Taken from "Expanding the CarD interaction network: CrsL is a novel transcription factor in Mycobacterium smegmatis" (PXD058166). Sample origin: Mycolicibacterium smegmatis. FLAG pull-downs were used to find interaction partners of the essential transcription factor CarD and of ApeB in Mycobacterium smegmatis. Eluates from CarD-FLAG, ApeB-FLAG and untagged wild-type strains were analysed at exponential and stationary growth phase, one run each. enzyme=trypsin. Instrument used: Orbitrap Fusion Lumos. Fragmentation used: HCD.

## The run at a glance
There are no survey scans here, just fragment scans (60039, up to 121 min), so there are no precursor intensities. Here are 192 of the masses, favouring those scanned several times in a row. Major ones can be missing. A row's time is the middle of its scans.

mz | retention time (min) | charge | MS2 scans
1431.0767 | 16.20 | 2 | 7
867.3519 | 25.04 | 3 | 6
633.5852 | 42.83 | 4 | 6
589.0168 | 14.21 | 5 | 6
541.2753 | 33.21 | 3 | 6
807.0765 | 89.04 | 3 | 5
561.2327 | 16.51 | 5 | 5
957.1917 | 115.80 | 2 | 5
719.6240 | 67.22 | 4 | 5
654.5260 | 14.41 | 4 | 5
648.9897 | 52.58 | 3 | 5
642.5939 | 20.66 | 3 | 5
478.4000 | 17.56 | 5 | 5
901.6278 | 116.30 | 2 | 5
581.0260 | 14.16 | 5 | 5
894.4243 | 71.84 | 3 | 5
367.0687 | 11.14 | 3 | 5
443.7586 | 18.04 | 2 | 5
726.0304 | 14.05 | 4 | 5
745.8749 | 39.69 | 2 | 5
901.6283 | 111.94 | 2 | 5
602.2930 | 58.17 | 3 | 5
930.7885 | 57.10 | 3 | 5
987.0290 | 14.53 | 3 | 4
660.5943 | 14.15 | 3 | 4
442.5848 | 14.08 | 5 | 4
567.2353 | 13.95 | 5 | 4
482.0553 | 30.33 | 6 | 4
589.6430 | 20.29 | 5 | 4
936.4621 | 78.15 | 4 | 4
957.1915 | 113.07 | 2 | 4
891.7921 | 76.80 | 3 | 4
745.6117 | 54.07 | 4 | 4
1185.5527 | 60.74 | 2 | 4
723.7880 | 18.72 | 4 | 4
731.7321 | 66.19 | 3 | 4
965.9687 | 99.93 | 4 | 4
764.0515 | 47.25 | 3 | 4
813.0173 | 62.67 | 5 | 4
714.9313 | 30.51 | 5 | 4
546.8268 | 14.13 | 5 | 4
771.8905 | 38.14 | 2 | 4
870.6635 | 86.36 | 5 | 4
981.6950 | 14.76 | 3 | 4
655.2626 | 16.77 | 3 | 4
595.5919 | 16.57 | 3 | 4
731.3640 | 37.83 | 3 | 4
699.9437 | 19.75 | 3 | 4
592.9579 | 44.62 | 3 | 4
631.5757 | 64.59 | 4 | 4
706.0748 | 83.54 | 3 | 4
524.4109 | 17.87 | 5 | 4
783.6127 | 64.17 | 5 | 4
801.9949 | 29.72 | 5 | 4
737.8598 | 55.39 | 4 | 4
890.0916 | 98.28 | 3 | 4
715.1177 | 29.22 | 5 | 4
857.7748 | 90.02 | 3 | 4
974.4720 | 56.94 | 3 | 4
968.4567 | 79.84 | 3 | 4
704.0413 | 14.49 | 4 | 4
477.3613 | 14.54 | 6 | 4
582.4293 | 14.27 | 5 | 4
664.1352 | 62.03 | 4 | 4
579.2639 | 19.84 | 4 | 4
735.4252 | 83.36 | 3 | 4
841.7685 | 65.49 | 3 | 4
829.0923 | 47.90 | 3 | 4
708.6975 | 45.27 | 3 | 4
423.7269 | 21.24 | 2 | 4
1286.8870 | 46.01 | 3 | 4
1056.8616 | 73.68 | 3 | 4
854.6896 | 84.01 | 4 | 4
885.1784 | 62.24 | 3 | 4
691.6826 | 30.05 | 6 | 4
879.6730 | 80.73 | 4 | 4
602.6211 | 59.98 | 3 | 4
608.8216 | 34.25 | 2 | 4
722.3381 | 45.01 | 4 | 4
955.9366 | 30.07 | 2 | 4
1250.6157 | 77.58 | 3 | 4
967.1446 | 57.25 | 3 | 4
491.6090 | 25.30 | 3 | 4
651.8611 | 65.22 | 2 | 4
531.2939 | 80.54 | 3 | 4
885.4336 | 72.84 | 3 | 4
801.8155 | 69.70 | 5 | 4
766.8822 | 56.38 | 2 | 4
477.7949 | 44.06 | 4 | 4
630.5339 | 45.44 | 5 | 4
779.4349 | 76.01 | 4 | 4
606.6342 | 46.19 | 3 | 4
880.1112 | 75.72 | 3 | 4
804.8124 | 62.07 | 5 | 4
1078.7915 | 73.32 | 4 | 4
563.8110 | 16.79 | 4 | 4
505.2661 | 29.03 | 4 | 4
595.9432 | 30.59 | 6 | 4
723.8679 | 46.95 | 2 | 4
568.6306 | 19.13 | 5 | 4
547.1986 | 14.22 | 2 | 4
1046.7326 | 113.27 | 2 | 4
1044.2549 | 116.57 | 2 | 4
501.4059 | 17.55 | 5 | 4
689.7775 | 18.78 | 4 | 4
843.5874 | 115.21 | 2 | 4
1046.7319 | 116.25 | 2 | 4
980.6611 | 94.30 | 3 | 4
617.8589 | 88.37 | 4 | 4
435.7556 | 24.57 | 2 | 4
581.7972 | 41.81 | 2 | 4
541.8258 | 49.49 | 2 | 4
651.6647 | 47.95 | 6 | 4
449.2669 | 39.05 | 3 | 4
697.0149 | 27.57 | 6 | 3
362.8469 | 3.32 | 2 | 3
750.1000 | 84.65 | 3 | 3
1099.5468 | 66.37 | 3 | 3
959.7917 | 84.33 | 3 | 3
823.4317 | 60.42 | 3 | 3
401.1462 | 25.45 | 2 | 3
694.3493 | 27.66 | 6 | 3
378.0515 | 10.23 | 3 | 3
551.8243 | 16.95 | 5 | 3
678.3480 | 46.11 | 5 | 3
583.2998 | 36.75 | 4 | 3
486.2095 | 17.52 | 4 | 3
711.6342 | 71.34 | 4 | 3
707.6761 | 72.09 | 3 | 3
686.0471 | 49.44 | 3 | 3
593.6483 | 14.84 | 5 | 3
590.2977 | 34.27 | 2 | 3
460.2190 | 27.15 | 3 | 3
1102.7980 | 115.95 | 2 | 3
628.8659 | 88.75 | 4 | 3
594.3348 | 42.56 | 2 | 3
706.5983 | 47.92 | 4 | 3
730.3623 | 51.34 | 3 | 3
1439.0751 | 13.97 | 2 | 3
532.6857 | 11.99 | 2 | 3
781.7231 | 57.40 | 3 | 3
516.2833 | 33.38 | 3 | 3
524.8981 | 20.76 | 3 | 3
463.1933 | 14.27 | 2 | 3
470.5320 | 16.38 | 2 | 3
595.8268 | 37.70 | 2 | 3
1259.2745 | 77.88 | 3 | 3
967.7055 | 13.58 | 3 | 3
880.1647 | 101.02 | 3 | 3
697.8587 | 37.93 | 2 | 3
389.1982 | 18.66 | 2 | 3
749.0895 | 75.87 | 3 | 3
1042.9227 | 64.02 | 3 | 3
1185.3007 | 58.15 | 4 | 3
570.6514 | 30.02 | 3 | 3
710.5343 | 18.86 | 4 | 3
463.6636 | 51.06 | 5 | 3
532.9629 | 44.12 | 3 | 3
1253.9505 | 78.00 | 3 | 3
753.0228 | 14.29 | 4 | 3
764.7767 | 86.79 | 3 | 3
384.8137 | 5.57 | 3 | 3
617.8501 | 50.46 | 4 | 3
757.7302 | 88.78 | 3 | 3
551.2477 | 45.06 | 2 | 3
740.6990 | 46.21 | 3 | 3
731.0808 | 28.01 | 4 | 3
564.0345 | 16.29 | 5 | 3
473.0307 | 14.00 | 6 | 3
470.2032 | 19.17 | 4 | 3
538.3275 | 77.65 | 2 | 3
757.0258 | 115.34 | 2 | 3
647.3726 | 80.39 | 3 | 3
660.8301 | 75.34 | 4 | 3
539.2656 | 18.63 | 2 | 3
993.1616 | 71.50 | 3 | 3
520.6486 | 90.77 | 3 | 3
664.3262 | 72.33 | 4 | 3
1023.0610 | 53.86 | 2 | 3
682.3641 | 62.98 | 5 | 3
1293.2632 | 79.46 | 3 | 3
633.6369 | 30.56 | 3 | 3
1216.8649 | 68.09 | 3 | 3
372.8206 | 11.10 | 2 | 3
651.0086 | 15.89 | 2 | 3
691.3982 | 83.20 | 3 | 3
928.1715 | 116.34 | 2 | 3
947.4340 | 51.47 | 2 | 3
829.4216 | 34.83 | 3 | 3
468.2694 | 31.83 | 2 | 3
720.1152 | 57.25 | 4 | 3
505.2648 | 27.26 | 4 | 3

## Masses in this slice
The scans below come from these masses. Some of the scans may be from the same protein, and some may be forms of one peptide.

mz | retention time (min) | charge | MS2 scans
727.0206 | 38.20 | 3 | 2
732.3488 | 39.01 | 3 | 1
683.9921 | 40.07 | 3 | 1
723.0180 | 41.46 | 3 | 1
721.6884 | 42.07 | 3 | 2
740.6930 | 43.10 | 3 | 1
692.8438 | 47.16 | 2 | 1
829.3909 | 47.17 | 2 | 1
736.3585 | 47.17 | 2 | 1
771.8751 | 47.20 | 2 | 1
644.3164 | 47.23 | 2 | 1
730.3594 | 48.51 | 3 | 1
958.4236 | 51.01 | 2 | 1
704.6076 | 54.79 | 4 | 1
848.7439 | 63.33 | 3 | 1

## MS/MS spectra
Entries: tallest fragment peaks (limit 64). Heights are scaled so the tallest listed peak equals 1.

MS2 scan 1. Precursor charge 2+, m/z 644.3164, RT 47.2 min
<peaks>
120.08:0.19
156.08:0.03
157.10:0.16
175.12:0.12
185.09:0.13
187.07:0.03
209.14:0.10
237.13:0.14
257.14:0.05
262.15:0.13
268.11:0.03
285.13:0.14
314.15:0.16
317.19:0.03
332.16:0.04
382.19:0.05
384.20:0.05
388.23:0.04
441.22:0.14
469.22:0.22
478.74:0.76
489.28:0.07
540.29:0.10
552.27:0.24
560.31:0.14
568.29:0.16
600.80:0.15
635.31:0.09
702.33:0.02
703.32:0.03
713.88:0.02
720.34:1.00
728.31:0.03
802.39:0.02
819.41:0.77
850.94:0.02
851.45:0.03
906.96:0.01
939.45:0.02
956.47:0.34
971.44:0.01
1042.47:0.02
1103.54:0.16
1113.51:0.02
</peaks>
Leading candidate: SPFHVC[Carbamidomethyl]ATAAAR
Est. probability: 99%
From: Probable M18 family aminopeptidase 2 (apeB, I7FLC6)
Assigned peaks:
- 175.12: y(1) +R
- 317.19: y(3) +AA
- 388.23: y(4) +A
- 489.28: y(5) +T
- 560.31: y(6) +A
- 720.34: y(7) +C[Carbamidomethyl]
- 819.41: y(8) +V
- 956.47: y(9) +H
- 478.74: y(9)²⁺
- 1103.54: y(10) +F
- 552.27: y(10)²⁺
- 600.80: y(11)²⁺ +P
- 185.09: b(2) +SP
- 332.16: b(3) +F
- 469.22: b(4) +H
- 568.29: b(5) +V
- 728.31: b(6) +C[Carbamidomethyl]
- 971.44: b(9) +ATA
- 1042.47: b(10) +A
- 1113.51: b(11) +A
- 702.33: y(7)-H2O
- 703.32: y(7)-NH3
- 802.39: y(8)-NH3
- 939.45: y(9)-NH3
- 314.15: b(3)-H2O
- 157.10: a(2)
- 441.22: a(4)
- 540.29: a(5)
- 635.31: p-H2O²⁺
- 209.14: int(HV-CO)
- 237.13: int(HV)
- 257.14: int(FH-CO)
- 285.13: int(FH)
- 382.19: int(PFH)
- 384.20: int(FHV)
- 120.08: Imm-F

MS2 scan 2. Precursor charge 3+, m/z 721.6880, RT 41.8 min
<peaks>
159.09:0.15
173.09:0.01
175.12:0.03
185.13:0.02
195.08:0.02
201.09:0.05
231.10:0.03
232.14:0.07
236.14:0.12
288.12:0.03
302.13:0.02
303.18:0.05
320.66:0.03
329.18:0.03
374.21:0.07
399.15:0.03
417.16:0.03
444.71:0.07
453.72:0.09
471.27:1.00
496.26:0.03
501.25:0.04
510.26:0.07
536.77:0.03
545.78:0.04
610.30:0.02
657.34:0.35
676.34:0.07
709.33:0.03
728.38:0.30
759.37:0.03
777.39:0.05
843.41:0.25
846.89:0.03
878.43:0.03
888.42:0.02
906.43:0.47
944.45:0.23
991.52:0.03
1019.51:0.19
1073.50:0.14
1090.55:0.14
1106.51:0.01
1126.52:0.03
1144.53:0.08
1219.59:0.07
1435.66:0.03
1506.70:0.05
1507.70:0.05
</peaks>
Leading candidate: LRDAGYTELAETDAWPAAGR
Est. probability: 99%
From: Probable M18 family aminopeptidase 2 (apeB, I7FLC6)
Assigned peaks:
- 175.12: y(1) +R
- 232.14: y(2) +G
- 303.18: y(3) +A
- 374.21: y(4) +A
- 471.27: y(5) +P
- 236.14: y(5)²⁺
- 657.34: y(6) +W
- 329.18: y(6)²⁺
- 728.38: y(7) +A
- 843.41: y(8) +D
- 944.45: y(9) +T
- 1073.50: y(10) +E
- 1144.53: y(11) +A
- 676.34: b(6)
- 777.39: b(7) +T
- 906.43: b(8) +E
- 453.72: b(8)²⁺
- 1019.51: b(9) +L
- 510.26: b(9)²⁺
- 1090.55: b(10) +A
- 545.78: b(10)²⁺
- 1219.59: b(11) +E
- 610.30: b(11)²⁺
- 1435.66: b(13) +TD
- 1506.70: b(14) +A
- 846.89: b(15)²⁺ +W
- 320.66: y(6)-NH3²⁺
- 1126.52: y(11)-H2O
- 759.37: b(7)-H2O
- 888.42: b(8)-H2O
- 444.71: b(8)-H2O²⁺
- 501.25: b(9)-H2O²⁺
- 536.77: b(10)-H2O²⁺
- 709.33: b(13)-H2O²⁺
- 878.43: a(8)
- 991.52: a(9)
- 173.09: int(AE-CO)
- 185.13: int(LA)
- 201.09: int(AE)
- 231.10: int(TE)
- 288.12: int(TDA)
- 302.13: int(AET)
- 417.16: int(AETD)
- 159.09: Imm-W
- 1507.70: b(14) M+1

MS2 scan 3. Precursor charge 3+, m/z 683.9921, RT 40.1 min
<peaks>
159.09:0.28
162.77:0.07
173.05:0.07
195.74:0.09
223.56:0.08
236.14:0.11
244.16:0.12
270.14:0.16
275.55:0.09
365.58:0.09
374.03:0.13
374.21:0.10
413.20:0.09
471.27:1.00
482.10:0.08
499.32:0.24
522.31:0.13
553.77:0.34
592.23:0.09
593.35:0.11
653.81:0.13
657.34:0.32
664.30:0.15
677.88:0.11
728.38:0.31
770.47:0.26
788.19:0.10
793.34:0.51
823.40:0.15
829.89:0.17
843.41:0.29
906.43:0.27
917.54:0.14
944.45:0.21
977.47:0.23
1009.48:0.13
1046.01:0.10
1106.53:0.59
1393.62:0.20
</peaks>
Against scan 2, this peptide measures about 113.09 Da lighter. The peaks in common include that scan's y(4), y(5), y(5)²⁺, y(6), y(7), y(8) and y(9). Shifted by that mass: scan 2's b(7) to 664.30 (b(6) here), b(8) to 793.34 (b(7) here), b(9) to 906.43 (b(8) here), b(10) to 977.47 (b(9) here), b(14) to 1393.62 (b(13) here).
Leading candidate: RDAGYTELAETDAWPAAGR
Est. probability: 99%
From: Probable M18 family aminopeptidase 2 (apeB, I7FLC6)
Assigned peaks:
- 374.21: y(4)
- 471.27: y(5) +P
- 236.14: y(5)²⁺
- 657.34: y(6) +W
- 728.38: y(7) +A
- 843.41: y(8) +D
- 944.45: y(9) +T
- 664.30: b(6)
- 793.34: b(7) +E
- 906.43: b(8) +L
- 977.47: b(9) +A
- 1393.62: b(13)
- 413.20: y(8)-H2O²⁺
- 159.09: Imm-W

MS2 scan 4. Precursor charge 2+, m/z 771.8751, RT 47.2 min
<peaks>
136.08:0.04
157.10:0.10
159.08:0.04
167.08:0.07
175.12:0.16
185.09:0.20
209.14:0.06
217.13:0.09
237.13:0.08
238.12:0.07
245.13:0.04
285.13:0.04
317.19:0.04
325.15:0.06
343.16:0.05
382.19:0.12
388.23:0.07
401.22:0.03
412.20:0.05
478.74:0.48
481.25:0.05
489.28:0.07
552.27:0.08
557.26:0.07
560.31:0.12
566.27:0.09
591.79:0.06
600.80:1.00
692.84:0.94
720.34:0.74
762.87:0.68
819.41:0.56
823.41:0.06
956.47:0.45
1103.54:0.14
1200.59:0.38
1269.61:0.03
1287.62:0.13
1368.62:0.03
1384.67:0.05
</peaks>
Compared with scan 1, this peptide measures about 255.12 Da heavier. Recurring here: that scan's y(6), y(7), y(8), y(9), y(9)²⁺, y(10), y(10)²⁺ and y(11)²⁺. Shifted by that mass: that scan's b(5) to 823.41 (b(8) here), b(11) to 1368.62 (b(14) here).
Leading candidate: ASPSPFHVC[Carbamidomethyl]ATAAAR
Est. probability: 99%
From: Probable M18 family aminopeptidase 2 (apeB, I7FLC6)
Assigned peaks:
- 175.12: y(1) +R
- 317.19: y(3) +AA
- 388.23: y(4) +A
- 489.28: y(5) +T
- 560.31: y(6) +A
- 720.34: y(7) +C[Carbamidomethyl]
- 819.41: y(8) +V
- 956.47: y(9) +H
- 478.74: y(9)²⁺
- 1103.54: y(10) +F
- 552.27: y(10)²⁺
- 1200.59: y(11) +P
- 600.80: y(11)²⁺
- 1287.62: y(12) +S
- 1384.67: y(13) +P
- 692.84: y(13)²⁺
- 159.08: b(2) +AS
- 343.16: b(4) +PS
- 823.41: b(8)
- 1368.62: b(14)
- 591.79: y(11)-H2O²⁺
- 1269.61: y(12)-H2O
- 238.12: b(3)-H2O
- 325.15: b(4)-H2O
- 762.87: p-H2O²⁺
- 157.10: int(SP-CO)
- 167.08: int(SP-H2O)
- 185.09: int(SP)
- 209.14: int(HV-CO)
- 217.13: int(PF-CO)
- 237.13: int(HV)
- 245.13: int(PF)
- 285.13: int(FH)
- 382.19: int(PFH)
- 481.25: int(PFHV)
- 566.27: int(PSPFH)

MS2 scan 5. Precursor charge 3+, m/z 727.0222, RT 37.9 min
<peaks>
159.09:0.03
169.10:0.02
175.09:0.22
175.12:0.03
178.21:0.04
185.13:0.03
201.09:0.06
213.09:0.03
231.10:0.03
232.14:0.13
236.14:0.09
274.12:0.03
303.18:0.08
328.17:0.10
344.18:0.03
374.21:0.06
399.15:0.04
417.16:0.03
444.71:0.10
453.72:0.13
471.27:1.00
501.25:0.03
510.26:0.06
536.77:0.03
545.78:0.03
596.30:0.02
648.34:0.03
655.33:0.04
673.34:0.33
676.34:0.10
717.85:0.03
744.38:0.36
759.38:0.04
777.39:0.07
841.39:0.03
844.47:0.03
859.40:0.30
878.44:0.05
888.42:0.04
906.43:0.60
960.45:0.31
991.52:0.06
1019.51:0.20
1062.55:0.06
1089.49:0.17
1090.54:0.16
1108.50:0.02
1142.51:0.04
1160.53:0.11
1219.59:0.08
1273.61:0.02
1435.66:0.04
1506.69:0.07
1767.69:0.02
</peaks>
Against scan 2, this peptide measures about 16.00 Da heavier. Recurring here: that scan's b(13), b(14), y(1), y(2), y(3), y(4), y(5) and y(5)²⁺. Shifted by that mass: that scan's y(6) to 673.34, y(7) to 744.38, y(8) to 859.40, y(9) to 960.45, y(10) to 1089.49.
Leading candidate: LRDAGYTELAETDAW[Oxidation]PAAGR
Est. probability: 90%
From: Probable M18 family aminopeptidase 2 (apeB, I7FLC6)
Assigned peaks:
- 175.12: y(1) +R
- 232.14: y(2) +G
- 303.18: y(3) +A
- 374.21: y(4) +A
- 471.27: y(5) +P
- 236.14: y(5)²⁺
- 673.34: y(6) +W[Oxidation]
- 744.38: y(7) +A
- 859.40: y(8) +D
- 960.45: y(9) +T
- 1089.49: y(10) +E
- 1160.53: y(11) +A
- 1273.61: y(12) +L
- 676.34: b(6)
- 777.39: b(7) +T
- 906.43: b(8) +E
- 453.72: b(8)²⁺
- 1019.51: b(9) +L
- 510.26: b(9)²⁺
- 545.78: b(10)²⁺ +A
- 1219.59: b(11) +E
- 1435.66: b(13) +TD
- 1506.69: b(14) +A
- 841.39: y(8)-H2O
- 1142.51: y(11)-H2O
- 759.38: b(7)-H2O
- 888.42: b(8)-H2O
- 444.71: b(8)-H2O²⁺
- 501.25: b(9)-H2O²⁺
- 536.77: b(10)-H2O²⁺
- 648.34: a(6)
- 878.44: a(8)
- 991.52: a(9)
- 169.10: int(PA)
- 185.13: int(LA)
- 201.09: int(AE)
- 213.09: int(TE-H2O)
- 231.10: int(TE)
- 274.12: int(AW[Oxidation])
- 344.18: int(TEL)
- 417.16: int(AETD)
- 159.09: Imm-W

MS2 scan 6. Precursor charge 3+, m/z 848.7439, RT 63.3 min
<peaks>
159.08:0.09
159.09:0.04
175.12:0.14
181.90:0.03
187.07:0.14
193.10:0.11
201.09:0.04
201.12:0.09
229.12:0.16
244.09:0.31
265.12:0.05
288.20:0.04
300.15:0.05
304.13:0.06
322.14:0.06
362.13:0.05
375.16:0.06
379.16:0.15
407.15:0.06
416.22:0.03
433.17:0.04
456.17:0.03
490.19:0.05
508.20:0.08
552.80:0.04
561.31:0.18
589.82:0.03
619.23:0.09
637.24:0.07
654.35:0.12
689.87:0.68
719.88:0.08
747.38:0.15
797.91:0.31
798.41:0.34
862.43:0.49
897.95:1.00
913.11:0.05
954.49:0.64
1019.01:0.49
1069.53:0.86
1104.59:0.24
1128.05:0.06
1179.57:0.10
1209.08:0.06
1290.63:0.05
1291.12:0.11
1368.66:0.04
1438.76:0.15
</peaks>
Leading candidate: DAGYTELAETDAWPAAGRFFTVR
Est. probability: 99%
From: Probable M18 family aminopeptidase 2 (apeB, I7FLC6)
Assigned peaks:
- 175.12: y(1) +R
- 561.31: y(10)²⁺
- 654.35: y(11)²⁺ +W
- 689.87: y(12)²⁺ +A
- 747.38: y(13)²⁺ +D
- 797.91: y(14)²⁺ +T
- 862.43: y(15)²⁺ +E
- 897.95: y(16)²⁺ +A
- 954.49: y(17)²⁺ +L
- 1019.01: y(18)²⁺ +E
- 1069.53: y(19)²⁺ +T
- 1179.57: y(21)²⁺ +GY
- 187.07: b(2) +DA
- 244.09: b(3) +G
- 407.15: b(4) +Y
- 508.20: b(5) +T
- 637.24: b(6) +E
- 1104.59: y(10)-NH3
- 552.80: y(10)-NH3²⁺
- 490.19: b(5)-H2O
- 619.23: b(6)-H2O
- 159.08: a(2)
- 379.16: a(4)
- 201.09: int(AE)
- 201.12: int(TV)
- 265.12: int(YT)
- 304.13: int(GYT-H2O)
- 322.14: int(GYT)
- 159.09: Imm-W
- 798.41: y(14)²⁺ M+1

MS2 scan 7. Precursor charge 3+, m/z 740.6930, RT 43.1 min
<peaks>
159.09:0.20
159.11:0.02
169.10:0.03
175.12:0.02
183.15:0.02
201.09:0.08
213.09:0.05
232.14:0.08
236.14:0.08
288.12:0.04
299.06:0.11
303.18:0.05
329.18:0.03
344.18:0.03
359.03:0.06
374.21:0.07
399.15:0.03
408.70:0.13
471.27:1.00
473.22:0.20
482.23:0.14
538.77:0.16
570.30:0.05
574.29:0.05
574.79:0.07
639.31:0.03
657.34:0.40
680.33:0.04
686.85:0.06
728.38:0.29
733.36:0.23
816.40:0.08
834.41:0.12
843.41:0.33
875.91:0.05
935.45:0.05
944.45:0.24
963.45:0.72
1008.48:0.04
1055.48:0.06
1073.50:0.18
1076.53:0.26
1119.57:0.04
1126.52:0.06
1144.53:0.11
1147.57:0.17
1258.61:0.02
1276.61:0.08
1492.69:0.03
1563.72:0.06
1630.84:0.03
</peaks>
Against scan 2, this peptide measures about 57.01 Da heavier. The peaks in common include that scan's y(5)²⁺, y(6), y(6)²⁺, y(7), y(8), y(9), y(10) and y(11). Moved by the same mass, divided by the ion's charge: scan 2's b(6) to 733.36, b(7) to 834.41, b(8) to 963.45, b(8)²⁺ to 482.23, b(9) to 1076.53.
Leading candidate: [Carbamidomethyl]-LRDAGYTELAETDAWPAAGR
Est. probability: 60%
From: Probable M18 family aminopeptidase 2 (apeB, I7FLC6), if the peptide is right
Assigned peaks:
- 175.12: y(1) +R
- 232.14: y(2) +G
- 303.18: y(3) +A
- 374.21: y(4) +A
- 471.27: y(5) +P
- 236.14: y(5)²⁺
- 657.34: y(6) +W
- 329.18: y(6)²⁺
- 728.38: y(7) +A
- 843.41: y(8) +D
- 944.45: y(9) +T
- 1073.50: y(10) +E
- 1144.53: y(11) +A
- 570.30: b(5)
- 733.36: b(6) +Y
- 834.41: b(7) +T
- 963.45: b(8) +E
- 482.23: b(8)²⁺
- 1076.53: b(9) +L
- 538.77: b(9)²⁺
- 1147.57: b(10) +A
- 574.29: b(10)²⁺
- 1276.61: b(11) +E
- 1492.69: b(13) +TD
- 1563.72: b(14) +A
- 1055.48: y(10)-H2O
- 1126.52: y(11)-H2O
- 816.40: b(7)-H2O
- 408.70: b(7)-H2O²⁺
- 473.22: b(8)-H2O²⁺
- 680.33: b(12)-H2O²⁺
- 935.45: a(8)
- 1119.57: a(10)
- 169.10: int(PA)
- 201.09: int(AE)
- 288.12: int(TDA)
- 344.18: int(TEL)
- 159.09: Imm-W
- 574.79: b(10)²⁺ M+1

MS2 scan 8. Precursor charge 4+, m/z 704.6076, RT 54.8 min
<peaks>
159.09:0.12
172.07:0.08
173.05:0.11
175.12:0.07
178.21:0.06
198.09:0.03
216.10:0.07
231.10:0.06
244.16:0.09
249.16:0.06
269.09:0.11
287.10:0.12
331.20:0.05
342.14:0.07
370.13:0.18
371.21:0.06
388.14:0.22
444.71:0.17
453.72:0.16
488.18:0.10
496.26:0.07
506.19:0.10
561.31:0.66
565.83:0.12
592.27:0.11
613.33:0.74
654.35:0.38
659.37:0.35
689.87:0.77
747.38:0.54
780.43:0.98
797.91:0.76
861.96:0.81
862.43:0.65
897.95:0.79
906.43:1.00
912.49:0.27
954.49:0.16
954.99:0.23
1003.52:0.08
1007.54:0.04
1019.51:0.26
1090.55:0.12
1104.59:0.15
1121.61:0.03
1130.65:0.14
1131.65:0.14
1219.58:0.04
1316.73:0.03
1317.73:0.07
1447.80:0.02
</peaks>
Leading candidate: LRDAGYTELAETDAWPAAGRFFTVR isolated at M+2
Est. probability: 90%
From: Probable M18 family aminopeptidase 2 (apeB, I7FLC6)
Assigned peaks:
- 175.12: y(1) +R
- 1121.61: y(10)
- 561.31: y(10)²⁺
- 654.35: y(11)²⁺ +W
- 689.87: y(12)²⁺ +A
- 747.38: y(13)²⁺ +D
- 797.91: y(14)²⁺ +T
- 862.43: y(15)²⁺ +E
- 897.95: y(16)²⁺ +A
- 954.49: y(17)²⁺ +L
- 906.43: b(8)
- 453.72: b(8)²⁺
- 1019.51: b(9) +L
- 1090.55: b(10) +A
- 1219.58: b(11) +E
- 1007.54: y(9)-NH3
- 1104.59: y(10)-NH3
- 444.71: b(8)-H2O²⁺
- 231.10: int(TE)
- 159.09: Imm-W
- 954.99: y(17)²⁺ M+1

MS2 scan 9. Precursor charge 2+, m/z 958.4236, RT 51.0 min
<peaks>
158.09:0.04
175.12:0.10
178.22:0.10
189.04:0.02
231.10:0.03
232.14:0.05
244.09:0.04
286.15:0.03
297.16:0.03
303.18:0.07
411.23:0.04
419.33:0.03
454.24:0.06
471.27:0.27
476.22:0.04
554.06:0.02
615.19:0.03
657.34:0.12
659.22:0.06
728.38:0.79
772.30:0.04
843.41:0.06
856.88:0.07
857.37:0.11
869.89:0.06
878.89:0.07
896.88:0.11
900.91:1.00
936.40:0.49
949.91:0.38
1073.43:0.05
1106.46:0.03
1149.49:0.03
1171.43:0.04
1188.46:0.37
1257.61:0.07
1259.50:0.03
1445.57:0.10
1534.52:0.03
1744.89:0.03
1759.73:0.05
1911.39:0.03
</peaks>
Against scan 3, this peptide measures about 134.12 Da lighter. Recurring here: that scan's y(5), y(6), y(7) and y(8). Moved by the same mass: that scan's b(7) to 659.22 (b(6) here), b(8) to 772.30 (b(7) here), b(13) to 1259.50 (b(12) here).
Leading candidate: DAGYTELAETDAWPAAGR, carrying a sodium ion in place of a proton (+21.982 Da) at an undetermined site
Est. probability: 90%
From: Probable M18 family aminopeptidase 2 (apeB, I7FLC6)
Assigned peaks:
- 175.12: y(1) +R
- 232.14: y(2) +G
- 303.18: y(3) +A
- 471.27: y(5) +PA
- 657.34: y(6) +W
- 728.38: y(7) +A
- 843.41: y(8) +D
- 1257.61: y(12)
- 900.91: y(17)²⁺
- 244.09: b(3) +DAG
- 659.22: b(6) +YTE[Cation:Na]
- 772.30: b(7) +L
- 1073.43: b(10) +AET
- 1188.46: b(11) +D
- 1259.50: b(12) +A
- 1445.57: b(13) +W
- 158.09: y(1)-NH3
- 286.15: y(3)-NH3
- 454.24: y(5)-NH3
- 856.88: y(16)-NH3²⁺
- 949.91: p-NH3²⁺
- 231.10: int(ET)
- 297.16: int(PAAG)
- 857.37: y(16)-NH3²⁺ M+1

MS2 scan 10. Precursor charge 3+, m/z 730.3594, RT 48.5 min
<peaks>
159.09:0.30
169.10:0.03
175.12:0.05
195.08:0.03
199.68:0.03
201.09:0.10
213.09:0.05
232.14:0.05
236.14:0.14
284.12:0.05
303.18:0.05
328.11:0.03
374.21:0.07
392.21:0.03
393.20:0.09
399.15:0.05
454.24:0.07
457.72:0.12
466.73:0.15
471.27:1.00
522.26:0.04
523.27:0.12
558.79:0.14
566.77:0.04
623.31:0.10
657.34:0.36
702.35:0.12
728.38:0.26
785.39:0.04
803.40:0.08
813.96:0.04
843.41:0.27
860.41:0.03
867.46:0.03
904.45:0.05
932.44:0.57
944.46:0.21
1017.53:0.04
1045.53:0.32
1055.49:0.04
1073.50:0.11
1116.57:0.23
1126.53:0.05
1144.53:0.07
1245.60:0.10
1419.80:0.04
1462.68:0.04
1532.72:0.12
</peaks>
Compared with scan 2, the neutral mass is about 26.01 Da heavier. Recurring here: that scan's y(5), y(5)²⁺, y(6), y(7), y(8), y(9), y(10) and y(11). Shifted by that mass, divided by the ion's charge: that scan's b(6) to 702.35, b(7) to 803.40, b(8) to 932.44, b(8)²⁺ to 466.73, b(9) to 1045.53.
Leading candidate: [Delta:H(2)C(2)]-LRDAGYTELAETDAWPAAGR
Est. probability: 75%
From: Probable M18 family aminopeptidase 2 (apeB, I7FLC6), if the peptide is right
Assigned peaks:
- 175.12: y(1) +R
- 232.14: y(2) +G
- 303.18: y(3) +A
- 374.21: y(4) +A
- 471.27: y(5) +P
- 236.14: y(5)²⁺
- 657.34: y(6) +W
- 728.38: y(7) +A
- 843.41: y(8) +D
- 944.46: y(9) +T
- 1073.50: y(10) +E
- 1144.53: y(11) +A
- 702.35: b(6)
- 803.40: b(7) +T
- 932.44: b(8) +E
- 466.73: b(8)²⁺
- 1045.53: b(9) +L
- 523.27: b(9)²⁺
- 1116.57: b(10) +A
- 558.79: b(10)²⁺
- 1245.60: b(11) +E
- 623.31: b(11)²⁺
- 1532.72: b(14) +TDA
- 454.24: y(5)-NH3
- 1055.49: y(10)-H2O
- 1126.53: y(11)-H2O
- 522.26: b(5)-NH3
- 785.39: b(7)-H2O
- 393.20: b(7)-H2O²⁺
- 457.72: b(8)-H2O²⁺
- 904.45: a(8)
- 1017.53: a(9)
- 169.10: int(PA)
- 201.09: int(AE)
- 159.09: Imm-W

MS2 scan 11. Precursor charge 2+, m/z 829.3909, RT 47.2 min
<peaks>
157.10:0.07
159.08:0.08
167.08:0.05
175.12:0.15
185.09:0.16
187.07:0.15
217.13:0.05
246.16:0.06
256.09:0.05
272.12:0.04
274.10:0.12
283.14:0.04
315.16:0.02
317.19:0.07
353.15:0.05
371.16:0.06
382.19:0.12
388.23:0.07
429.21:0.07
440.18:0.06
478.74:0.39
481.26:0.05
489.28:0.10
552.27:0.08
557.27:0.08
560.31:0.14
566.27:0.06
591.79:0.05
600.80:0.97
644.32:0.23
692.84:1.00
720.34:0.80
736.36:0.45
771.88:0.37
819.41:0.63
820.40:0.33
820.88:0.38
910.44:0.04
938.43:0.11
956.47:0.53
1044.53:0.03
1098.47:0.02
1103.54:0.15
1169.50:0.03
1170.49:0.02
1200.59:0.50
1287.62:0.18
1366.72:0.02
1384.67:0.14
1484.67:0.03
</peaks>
Compared with scan 4, this peptide measures about 115.03 Da heavier. The peaks in common include that scan's y(9)²⁺, y(10), y(10)²⁺, y(11), y(11)²⁺, y(12), y(13) and y(13)²⁺. Moved by the same mass: scan 4's b(2) to 274.10 (b(3) here), b(8) to 938.43 (b(9) here).
Leading candidate: DASPSPFHVC[Carbamidomethyl]ATAAAR
Est. probability: 99%
From: Probable M18 family aminopeptidase 2 (apeB, I7FLC6)
Assigned peaks:
- 175.12: y(1) +R
- 246.16: y(2) +A
- 317.19: y(3) +A
- 388.23: y(4) +A
- 489.28: y(5) +T
- 560.31: y(6) +A
- 720.34: y(7) +C[Carbamidomethyl]
- 819.41: y(8) +V
- 956.47: y(9) +H
- 478.74: y(9)²⁺
- 1103.54: y(10) +F
- 552.27: y(10)²⁺
- 1200.59: y(11) +P
- 600.80: y(11)²⁺
- 1287.62: y(12) +S
- 644.32: y(12)²⁺
- 1384.67: y(13) +P
- 692.84: y(13)²⁺
- 736.36: y(14)²⁺ +S
- 771.88: y(15)²⁺ +A
- 187.07: b(2) +DA
- 274.10: b(3) +S
- 371.16: b(4) +P
- 938.43: b(9)
- 1098.47: b(10) +C[Carbamidomethyl]
- 1169.50: b(11) +A
- 591.79: y(11)-H2O²⁺
- 256.09: b(3)-H2O
- 353.15: b(4)-H2O
- 440.18: b(5)-H2O
- 159.08: a(2)
- 910.44: a(9)
- 820.88: p-NH3²⁺
- 157.10: int(SP-CO)
- 167.08: int(SP-H2O)
- 185.09: int(SP)
- 272.12: int(SPS)
- 315.16: int(ATAA)
- 382.19: int(PFH)
- 429.21: int(PSPF)
- 481.26: int(PFHV)
- 566.27: int(PSPFH)

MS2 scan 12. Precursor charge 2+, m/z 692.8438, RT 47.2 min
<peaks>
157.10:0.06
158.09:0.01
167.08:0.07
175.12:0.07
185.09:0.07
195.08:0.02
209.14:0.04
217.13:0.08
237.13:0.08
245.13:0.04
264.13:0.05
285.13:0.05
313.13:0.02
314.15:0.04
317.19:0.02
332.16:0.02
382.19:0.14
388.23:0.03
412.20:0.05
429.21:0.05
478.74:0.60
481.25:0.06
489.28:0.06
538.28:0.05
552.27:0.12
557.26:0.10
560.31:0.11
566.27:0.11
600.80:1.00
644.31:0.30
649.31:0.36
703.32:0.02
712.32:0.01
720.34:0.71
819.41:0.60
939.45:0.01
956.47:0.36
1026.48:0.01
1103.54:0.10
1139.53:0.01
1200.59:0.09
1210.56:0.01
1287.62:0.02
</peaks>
Compared with scan 1, the neutral mass is about 97.05 Da heavier. The peaks in common include that scan's y(6), y(7), y(8), y(9), y(9)²⁺, y(10), y(10)²⁺ and y(11)²⁺. Shifted by that mass: scan 1's b(3) to 429.21 (b(4) here), b(4) to 566.27 (b(5) here), b(10) to 1139.53 (b(11) here), b(11) to 1210.56 (b(12) here).
Leading candidate: PSPFHVC[Carbamidomethyl]ATAAAR
Est. probability: 99%
From: Probable M18 family aminopeptidase 2 (apeB, I7FLC6)
Assigned peaks:
- 175.12: y(1) +R
- 317.19: y(3) +AA
- 388.23: y(4) +A
- 489.28: y(5) +T
- 560.31: y(6) +A
- 720.34: y(7) +C[Carbamidomethyl]
- 819.41: y(8) +V
- 956.47: y(9) +H
- 478.74: y(9)²⁺
- 1103.54: y(10) +F
- 552.27: y(10)²⁺
- 1200.59: y(11) +P
- 600.80: y(11)²⁺
- 1287.62: y(12) +S
- 644.31: y(12)²⁺
- 185.09: b(2) +PS
- 429.21: b(4) +PF
- 566.27: b(5) +H
- 1139.53: b(11)
- 1210.56: b(12) +A
- 158.09: y(1)-NH3
- 703.32: y(7)-NH3
- 939.45: y(9)-NH3
- 167.08: b(2)-H2O
- 264.13: b(3)-H2O
- 157.10: a(2)
- 538.28: a(5)
- 209.14: int(HV-CO)
- 217.13: int(PF-CO)
- 237.13: int(HV)
- 245.13: int(PF)
- 285.13: int(FH)
- 314.15: int(SPF-H2O)
- 332.16: int(SPF)
- 382.19: int(PFH)
- 481.25: int(PFHV)
- 712.32: int(PFHVC[Carbamidomethyl]A)

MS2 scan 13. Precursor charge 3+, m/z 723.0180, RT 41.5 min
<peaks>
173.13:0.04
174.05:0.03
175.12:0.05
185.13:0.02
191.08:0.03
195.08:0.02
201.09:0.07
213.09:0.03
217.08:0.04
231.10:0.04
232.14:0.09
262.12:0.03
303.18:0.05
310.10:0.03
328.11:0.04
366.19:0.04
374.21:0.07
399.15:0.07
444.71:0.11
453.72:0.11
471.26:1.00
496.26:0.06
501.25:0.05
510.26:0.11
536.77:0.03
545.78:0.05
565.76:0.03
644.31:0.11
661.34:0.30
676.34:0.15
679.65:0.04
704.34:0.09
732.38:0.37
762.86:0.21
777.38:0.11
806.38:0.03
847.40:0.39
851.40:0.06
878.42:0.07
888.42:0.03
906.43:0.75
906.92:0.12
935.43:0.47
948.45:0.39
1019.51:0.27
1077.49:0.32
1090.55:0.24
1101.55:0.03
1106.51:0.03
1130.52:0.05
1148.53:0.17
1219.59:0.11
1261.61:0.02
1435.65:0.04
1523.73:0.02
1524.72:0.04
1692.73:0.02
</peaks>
Compared with scan 2, this peptide measures about 3.99 Da heavier. Recurring here: scan 2's b(10), b(10)²⁺, b(11), y(1), y(2), y(3), y(4) and y(5). Moved by the same mass: scan 2's y(6) to 661.34, y(7) to 732.38, y(8) to 847.40, y(9) to 948.45, y(10) to 1077.49.
Leading candidate: LRDAGYTELAETDAW[Trp->Kynurenin]PAAGR
Est. probability: 90%
From: Probable M18 family aminopeptidase 2 (apeB, I7FLC6)
Assigned peaks:
- 175.12: y(1) +R
- 232.14: y(2) +G
- 303.18: y(3) +A
- 374.21: y(4) +A
- 471.26: y(5) +P
- 661.34: y(6) +W[Trp->Kynurenin]
- 732.38: y(7) +A
- 847.40: y(8) +D
- 948.45: y(9) +T
- 1077.49: y(10) +E
- 1148.53: y(11) +A
- 1261.61: y(12) +L
- 676.34: b(6)
- 777.38: b(7) +T
- 906.43: b(8) +E
- 453.72: b(8)²⁺
- 1019.51: b(9) +L
- 510.26: b(9)²⁺
- 1090.55: b(10) +A
- 545.78: b(10)²⁺
- 1219.59: b(11) +E
- 644.31: y(6)-NH3
- 1130.52: y(11)-H2O
- 565.76: y(11)-H2O²⁺
- 888.42: b(8)-H2O
- 444.71: b(8)-H2O²⁺
- 501.25: b(9)-H2O²⁺
- 536.77: b(10)-H2O²⁺
- 185.13: int(LA)
- 201.09: int(AE)
- 213.09: int(TE-H2O)
- 217.08: int(TD)
- 231.10: int(TE)
- 262.12: int(AW[Trp->Kynurenin])

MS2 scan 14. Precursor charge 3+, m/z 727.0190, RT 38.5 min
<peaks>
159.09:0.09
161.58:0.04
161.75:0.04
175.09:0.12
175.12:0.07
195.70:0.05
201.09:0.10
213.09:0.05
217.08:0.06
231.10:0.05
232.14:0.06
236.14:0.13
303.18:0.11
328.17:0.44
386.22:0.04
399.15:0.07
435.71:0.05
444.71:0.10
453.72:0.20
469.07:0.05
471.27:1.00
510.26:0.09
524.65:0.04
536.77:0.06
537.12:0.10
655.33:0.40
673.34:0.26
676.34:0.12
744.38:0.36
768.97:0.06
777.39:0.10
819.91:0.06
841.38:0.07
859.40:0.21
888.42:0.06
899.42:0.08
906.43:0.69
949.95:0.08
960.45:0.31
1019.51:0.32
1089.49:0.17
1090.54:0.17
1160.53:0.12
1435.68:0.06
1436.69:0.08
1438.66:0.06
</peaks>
Same precursor as scan 5. The peaks in common include scan 5's y(5), y(5)²⁺, y(6), y(7), y(8), y(9), y(10) and y(11).
Leading candidate: LRDAGYTELAETDAW[Oxidation]PAAGR
Est. probability: 90%
From: Probable M18 family aminopeptidase 2 (apeB, I7FLC6)
Assigned peaks:
- 175.12: y(1) +R
- 232.14: y(2) +G
- 303.18: y(3) +A
- 471.27: y(5) +PA
- 236.14: y(5)²⁺
- 673.34: y(6) +W[Oxidation]
- 744.38: y(7) +A
- 859.40: y(8) +D
- 960.45: y(9) +T
- 1089.49: y(10) +E
- 1160.53: y(11) +A
- 676.34: b(6)
- 777.39: b(7) +T
- 906.43: b(8) +E
- 453.72: b(8)²⁺
- 1019.51: b(9) +L
- 510.26: b(9)²⁺
- 1090.54: b(10) +A
- 1435.68: b(13) +ETD
- 841.38: y(8)-H2O
- 888.42: b(8)-H2O
- 444.71: b(8)-H2O²⁺
- 536.77: b(10)-H2O²⁺
- 201.09: int(AE)
- 213.09: int(TE-H2O)
- 217.08: int(TD)
- 231.10: int(TE)
- 159.09: Imm-W
- 1436.69: b(13) M+1

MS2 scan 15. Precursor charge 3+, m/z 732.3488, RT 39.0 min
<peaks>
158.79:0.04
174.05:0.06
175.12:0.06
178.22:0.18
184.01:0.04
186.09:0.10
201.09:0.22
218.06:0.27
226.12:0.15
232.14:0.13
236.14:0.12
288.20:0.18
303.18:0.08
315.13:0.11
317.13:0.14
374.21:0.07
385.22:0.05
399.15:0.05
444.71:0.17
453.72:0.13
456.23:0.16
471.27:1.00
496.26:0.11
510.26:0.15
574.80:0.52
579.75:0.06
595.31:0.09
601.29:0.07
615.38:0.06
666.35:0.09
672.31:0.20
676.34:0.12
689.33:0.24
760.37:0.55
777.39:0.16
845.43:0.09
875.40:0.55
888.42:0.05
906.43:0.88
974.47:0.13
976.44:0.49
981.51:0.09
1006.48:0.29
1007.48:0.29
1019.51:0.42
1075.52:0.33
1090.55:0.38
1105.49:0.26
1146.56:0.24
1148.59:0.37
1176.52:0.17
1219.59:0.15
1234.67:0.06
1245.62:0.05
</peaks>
Compared with scan 2, this peptide measures about 31.98 Da heavier. The peaks in common include that scan's b(10), b(11), y(1), y(2), y(3), y(4), y(5) and y(5)²⁺. Moved by the same mass: scan 2's y(6) to 689.33, y(7) to 760.37, y(8) to 875.40, y(9) to 976.44, y(10) to 1105.49.
Leading candidate: LRDAGYTELAETDAW[Dioxidation]PAAGR
Est. probability: 90%
From: Probable M18 family aminopeptidase 2 (apeB, I7FLC6)
Assigned peaks:
- 175.12: y(1) +R
- 232.14: y(2) +G
- 303.18: y(3) +A
- 374.21: y(4) +A
- 471.27: y(5) +P
- 236.14: y(5)²⁺
- 689.33: y(6) +W[Dioxidation]
- 760.37: y(7) +A
- 875.40: y(8) +D
- 976.44: y(9) +T
- 1105.49: y(10) +E
- 1176.52: y(11) +A
- 385.22: b(3) +LRD
- 676.34: b(6) +AGY
- 777.39: b(7) +T
- 906.43: b(8) +E
- 453.72: b(8)²⁺
- 1019.51: b(9) +L
- 510.26: b(9)²⁺
- 1090.55: b(10) +A
- 1219.59: b(11) +E
- 672.31: y(6)-NH3
- 888.42: b(8)-H2O
- 444.71: b(8)-H2O²⁺
- 601.29: b(11)-H2O²⁺
- 201.09: int(AE)

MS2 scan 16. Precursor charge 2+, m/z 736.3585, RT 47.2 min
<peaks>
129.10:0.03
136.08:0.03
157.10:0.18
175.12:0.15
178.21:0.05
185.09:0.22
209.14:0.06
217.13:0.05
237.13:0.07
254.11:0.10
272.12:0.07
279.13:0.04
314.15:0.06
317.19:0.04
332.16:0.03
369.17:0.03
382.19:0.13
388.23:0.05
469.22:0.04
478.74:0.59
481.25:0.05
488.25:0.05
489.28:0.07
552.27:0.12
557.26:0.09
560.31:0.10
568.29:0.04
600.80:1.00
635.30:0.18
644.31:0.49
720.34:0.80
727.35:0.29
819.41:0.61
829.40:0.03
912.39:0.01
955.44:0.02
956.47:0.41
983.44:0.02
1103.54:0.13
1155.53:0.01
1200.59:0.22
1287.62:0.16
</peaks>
Relative to scan 4, this peptide measures about 71.03 Da lighter. Recurring here: that scan's y(8), y(9), y(9)²⁺, y(10), y(10)²⁺, y(11), y(11)²⁺ and y(12). Moved by the same mass: that scan's b(4) to 272.12 (b(3) here).
Leading candidate: SPSPFHVC[Carbamidomethyl]ATAAAR
Est. probability: 99%
From: Probable M18 family aminopeptidase 2 (apeB, I7FLC6)
Assigned peaks:
- 175.12: y(1) +R
- 317.19: y(3) +AA
- 388.23: y(4) +A
- 489.28: y(5) +T
- 560.31: y(6) +A
- 720.34: y(7) +C[Carbamidomethyl]
- 819.41: y(8) +V
- 956.47: y(9) +H
- 478.74: y(9)²⁺
- 1103.54: y(10) +F
- 552.27: y(10)²⁺
- 1200.59: y(11) +P
- 600.80: y(11)²⁺
- 1287.62: y(12) +S
- 644.31: y(12)²⁺
- 185.09: b(2) +SP
- 272.12: b(3) +S
- 369.17: b(4) +P
- 912.39: b(8)
- 983.44: b(9) +A
- 1155.53: b(11) +TA
- 254.11: b(3)-H2O
- 157.10: a(2)
- 955.44: a(9)
- 727.35: p-H2O²⁺
- 209.14: int(HV-CO)
- 237.13: int(HV)
- 314.15: int(SPF-H2O)
- 332.16: int(SPF)
- 382.19: int(PFH)
- 469.22: int(SPFH)
- 481.25: int(PFHV)

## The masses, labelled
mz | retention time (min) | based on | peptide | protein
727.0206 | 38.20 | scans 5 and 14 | LRDAGYTELAETDAW[Oxidation]PAAGR | apeB
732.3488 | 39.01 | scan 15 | LRDAGYTELAETDAW[Dioxidation]PAAGR | apeB
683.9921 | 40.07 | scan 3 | RDAGYTELAETDAWPAAGR | apeB
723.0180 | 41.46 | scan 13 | LRDAGYTELAETDAW[Trp->Kynurenin]PAAGR | apeB
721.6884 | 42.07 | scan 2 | LRDAGYTELAETDAWPAAGR | apeB
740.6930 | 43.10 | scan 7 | [Carbamidomethyl]-LRDAGYTELAETDAWPAAGR (uncertain) | apeB, if the peptide is right
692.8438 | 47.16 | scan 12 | PSPFHVC[Carbamidomethyl]ATAAAR | apeB
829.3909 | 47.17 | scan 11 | DASPSPFHVC[Carbamidomethyl]ATAAAR | apeB
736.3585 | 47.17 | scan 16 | SPSPFHVC[Carbamidomethyl]ATAAAR | apeB
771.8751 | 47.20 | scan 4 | ASPSPFHVC[Carbamidomethyl]ATAAAR | apeB
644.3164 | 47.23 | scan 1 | SPFHVC[Carbamidomethyl]ATAAAR | apeB
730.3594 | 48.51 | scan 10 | [Delta:H(2)C(2)]-LRDAGYTELAETDAWPAAGR (uncertain) | apeB, if the peptide is right
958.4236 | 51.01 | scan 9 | DAGYTELAETDAWPAAGR with a sodium ion in place of a proton (+21.982 Da) (unlocalised) | apeB
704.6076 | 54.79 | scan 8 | LRDAGYTELAETDAWPAAGRFFTVR isolated at M+2 | apeB
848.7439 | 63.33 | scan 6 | DAGYTELAETDAWPAAGRFFTVR | apeB

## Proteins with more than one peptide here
- Scans 1, 2, 3, 4, 5, 6, 8, 9, 11, 12, 13, 14, 15 and 16: 10 peptides of Probable M18 family aminopeptidase 2 (apeB, I7FLC6). These scans cover residues 13-53 of its 421 residues. Scans 7 and 10 may belong here too.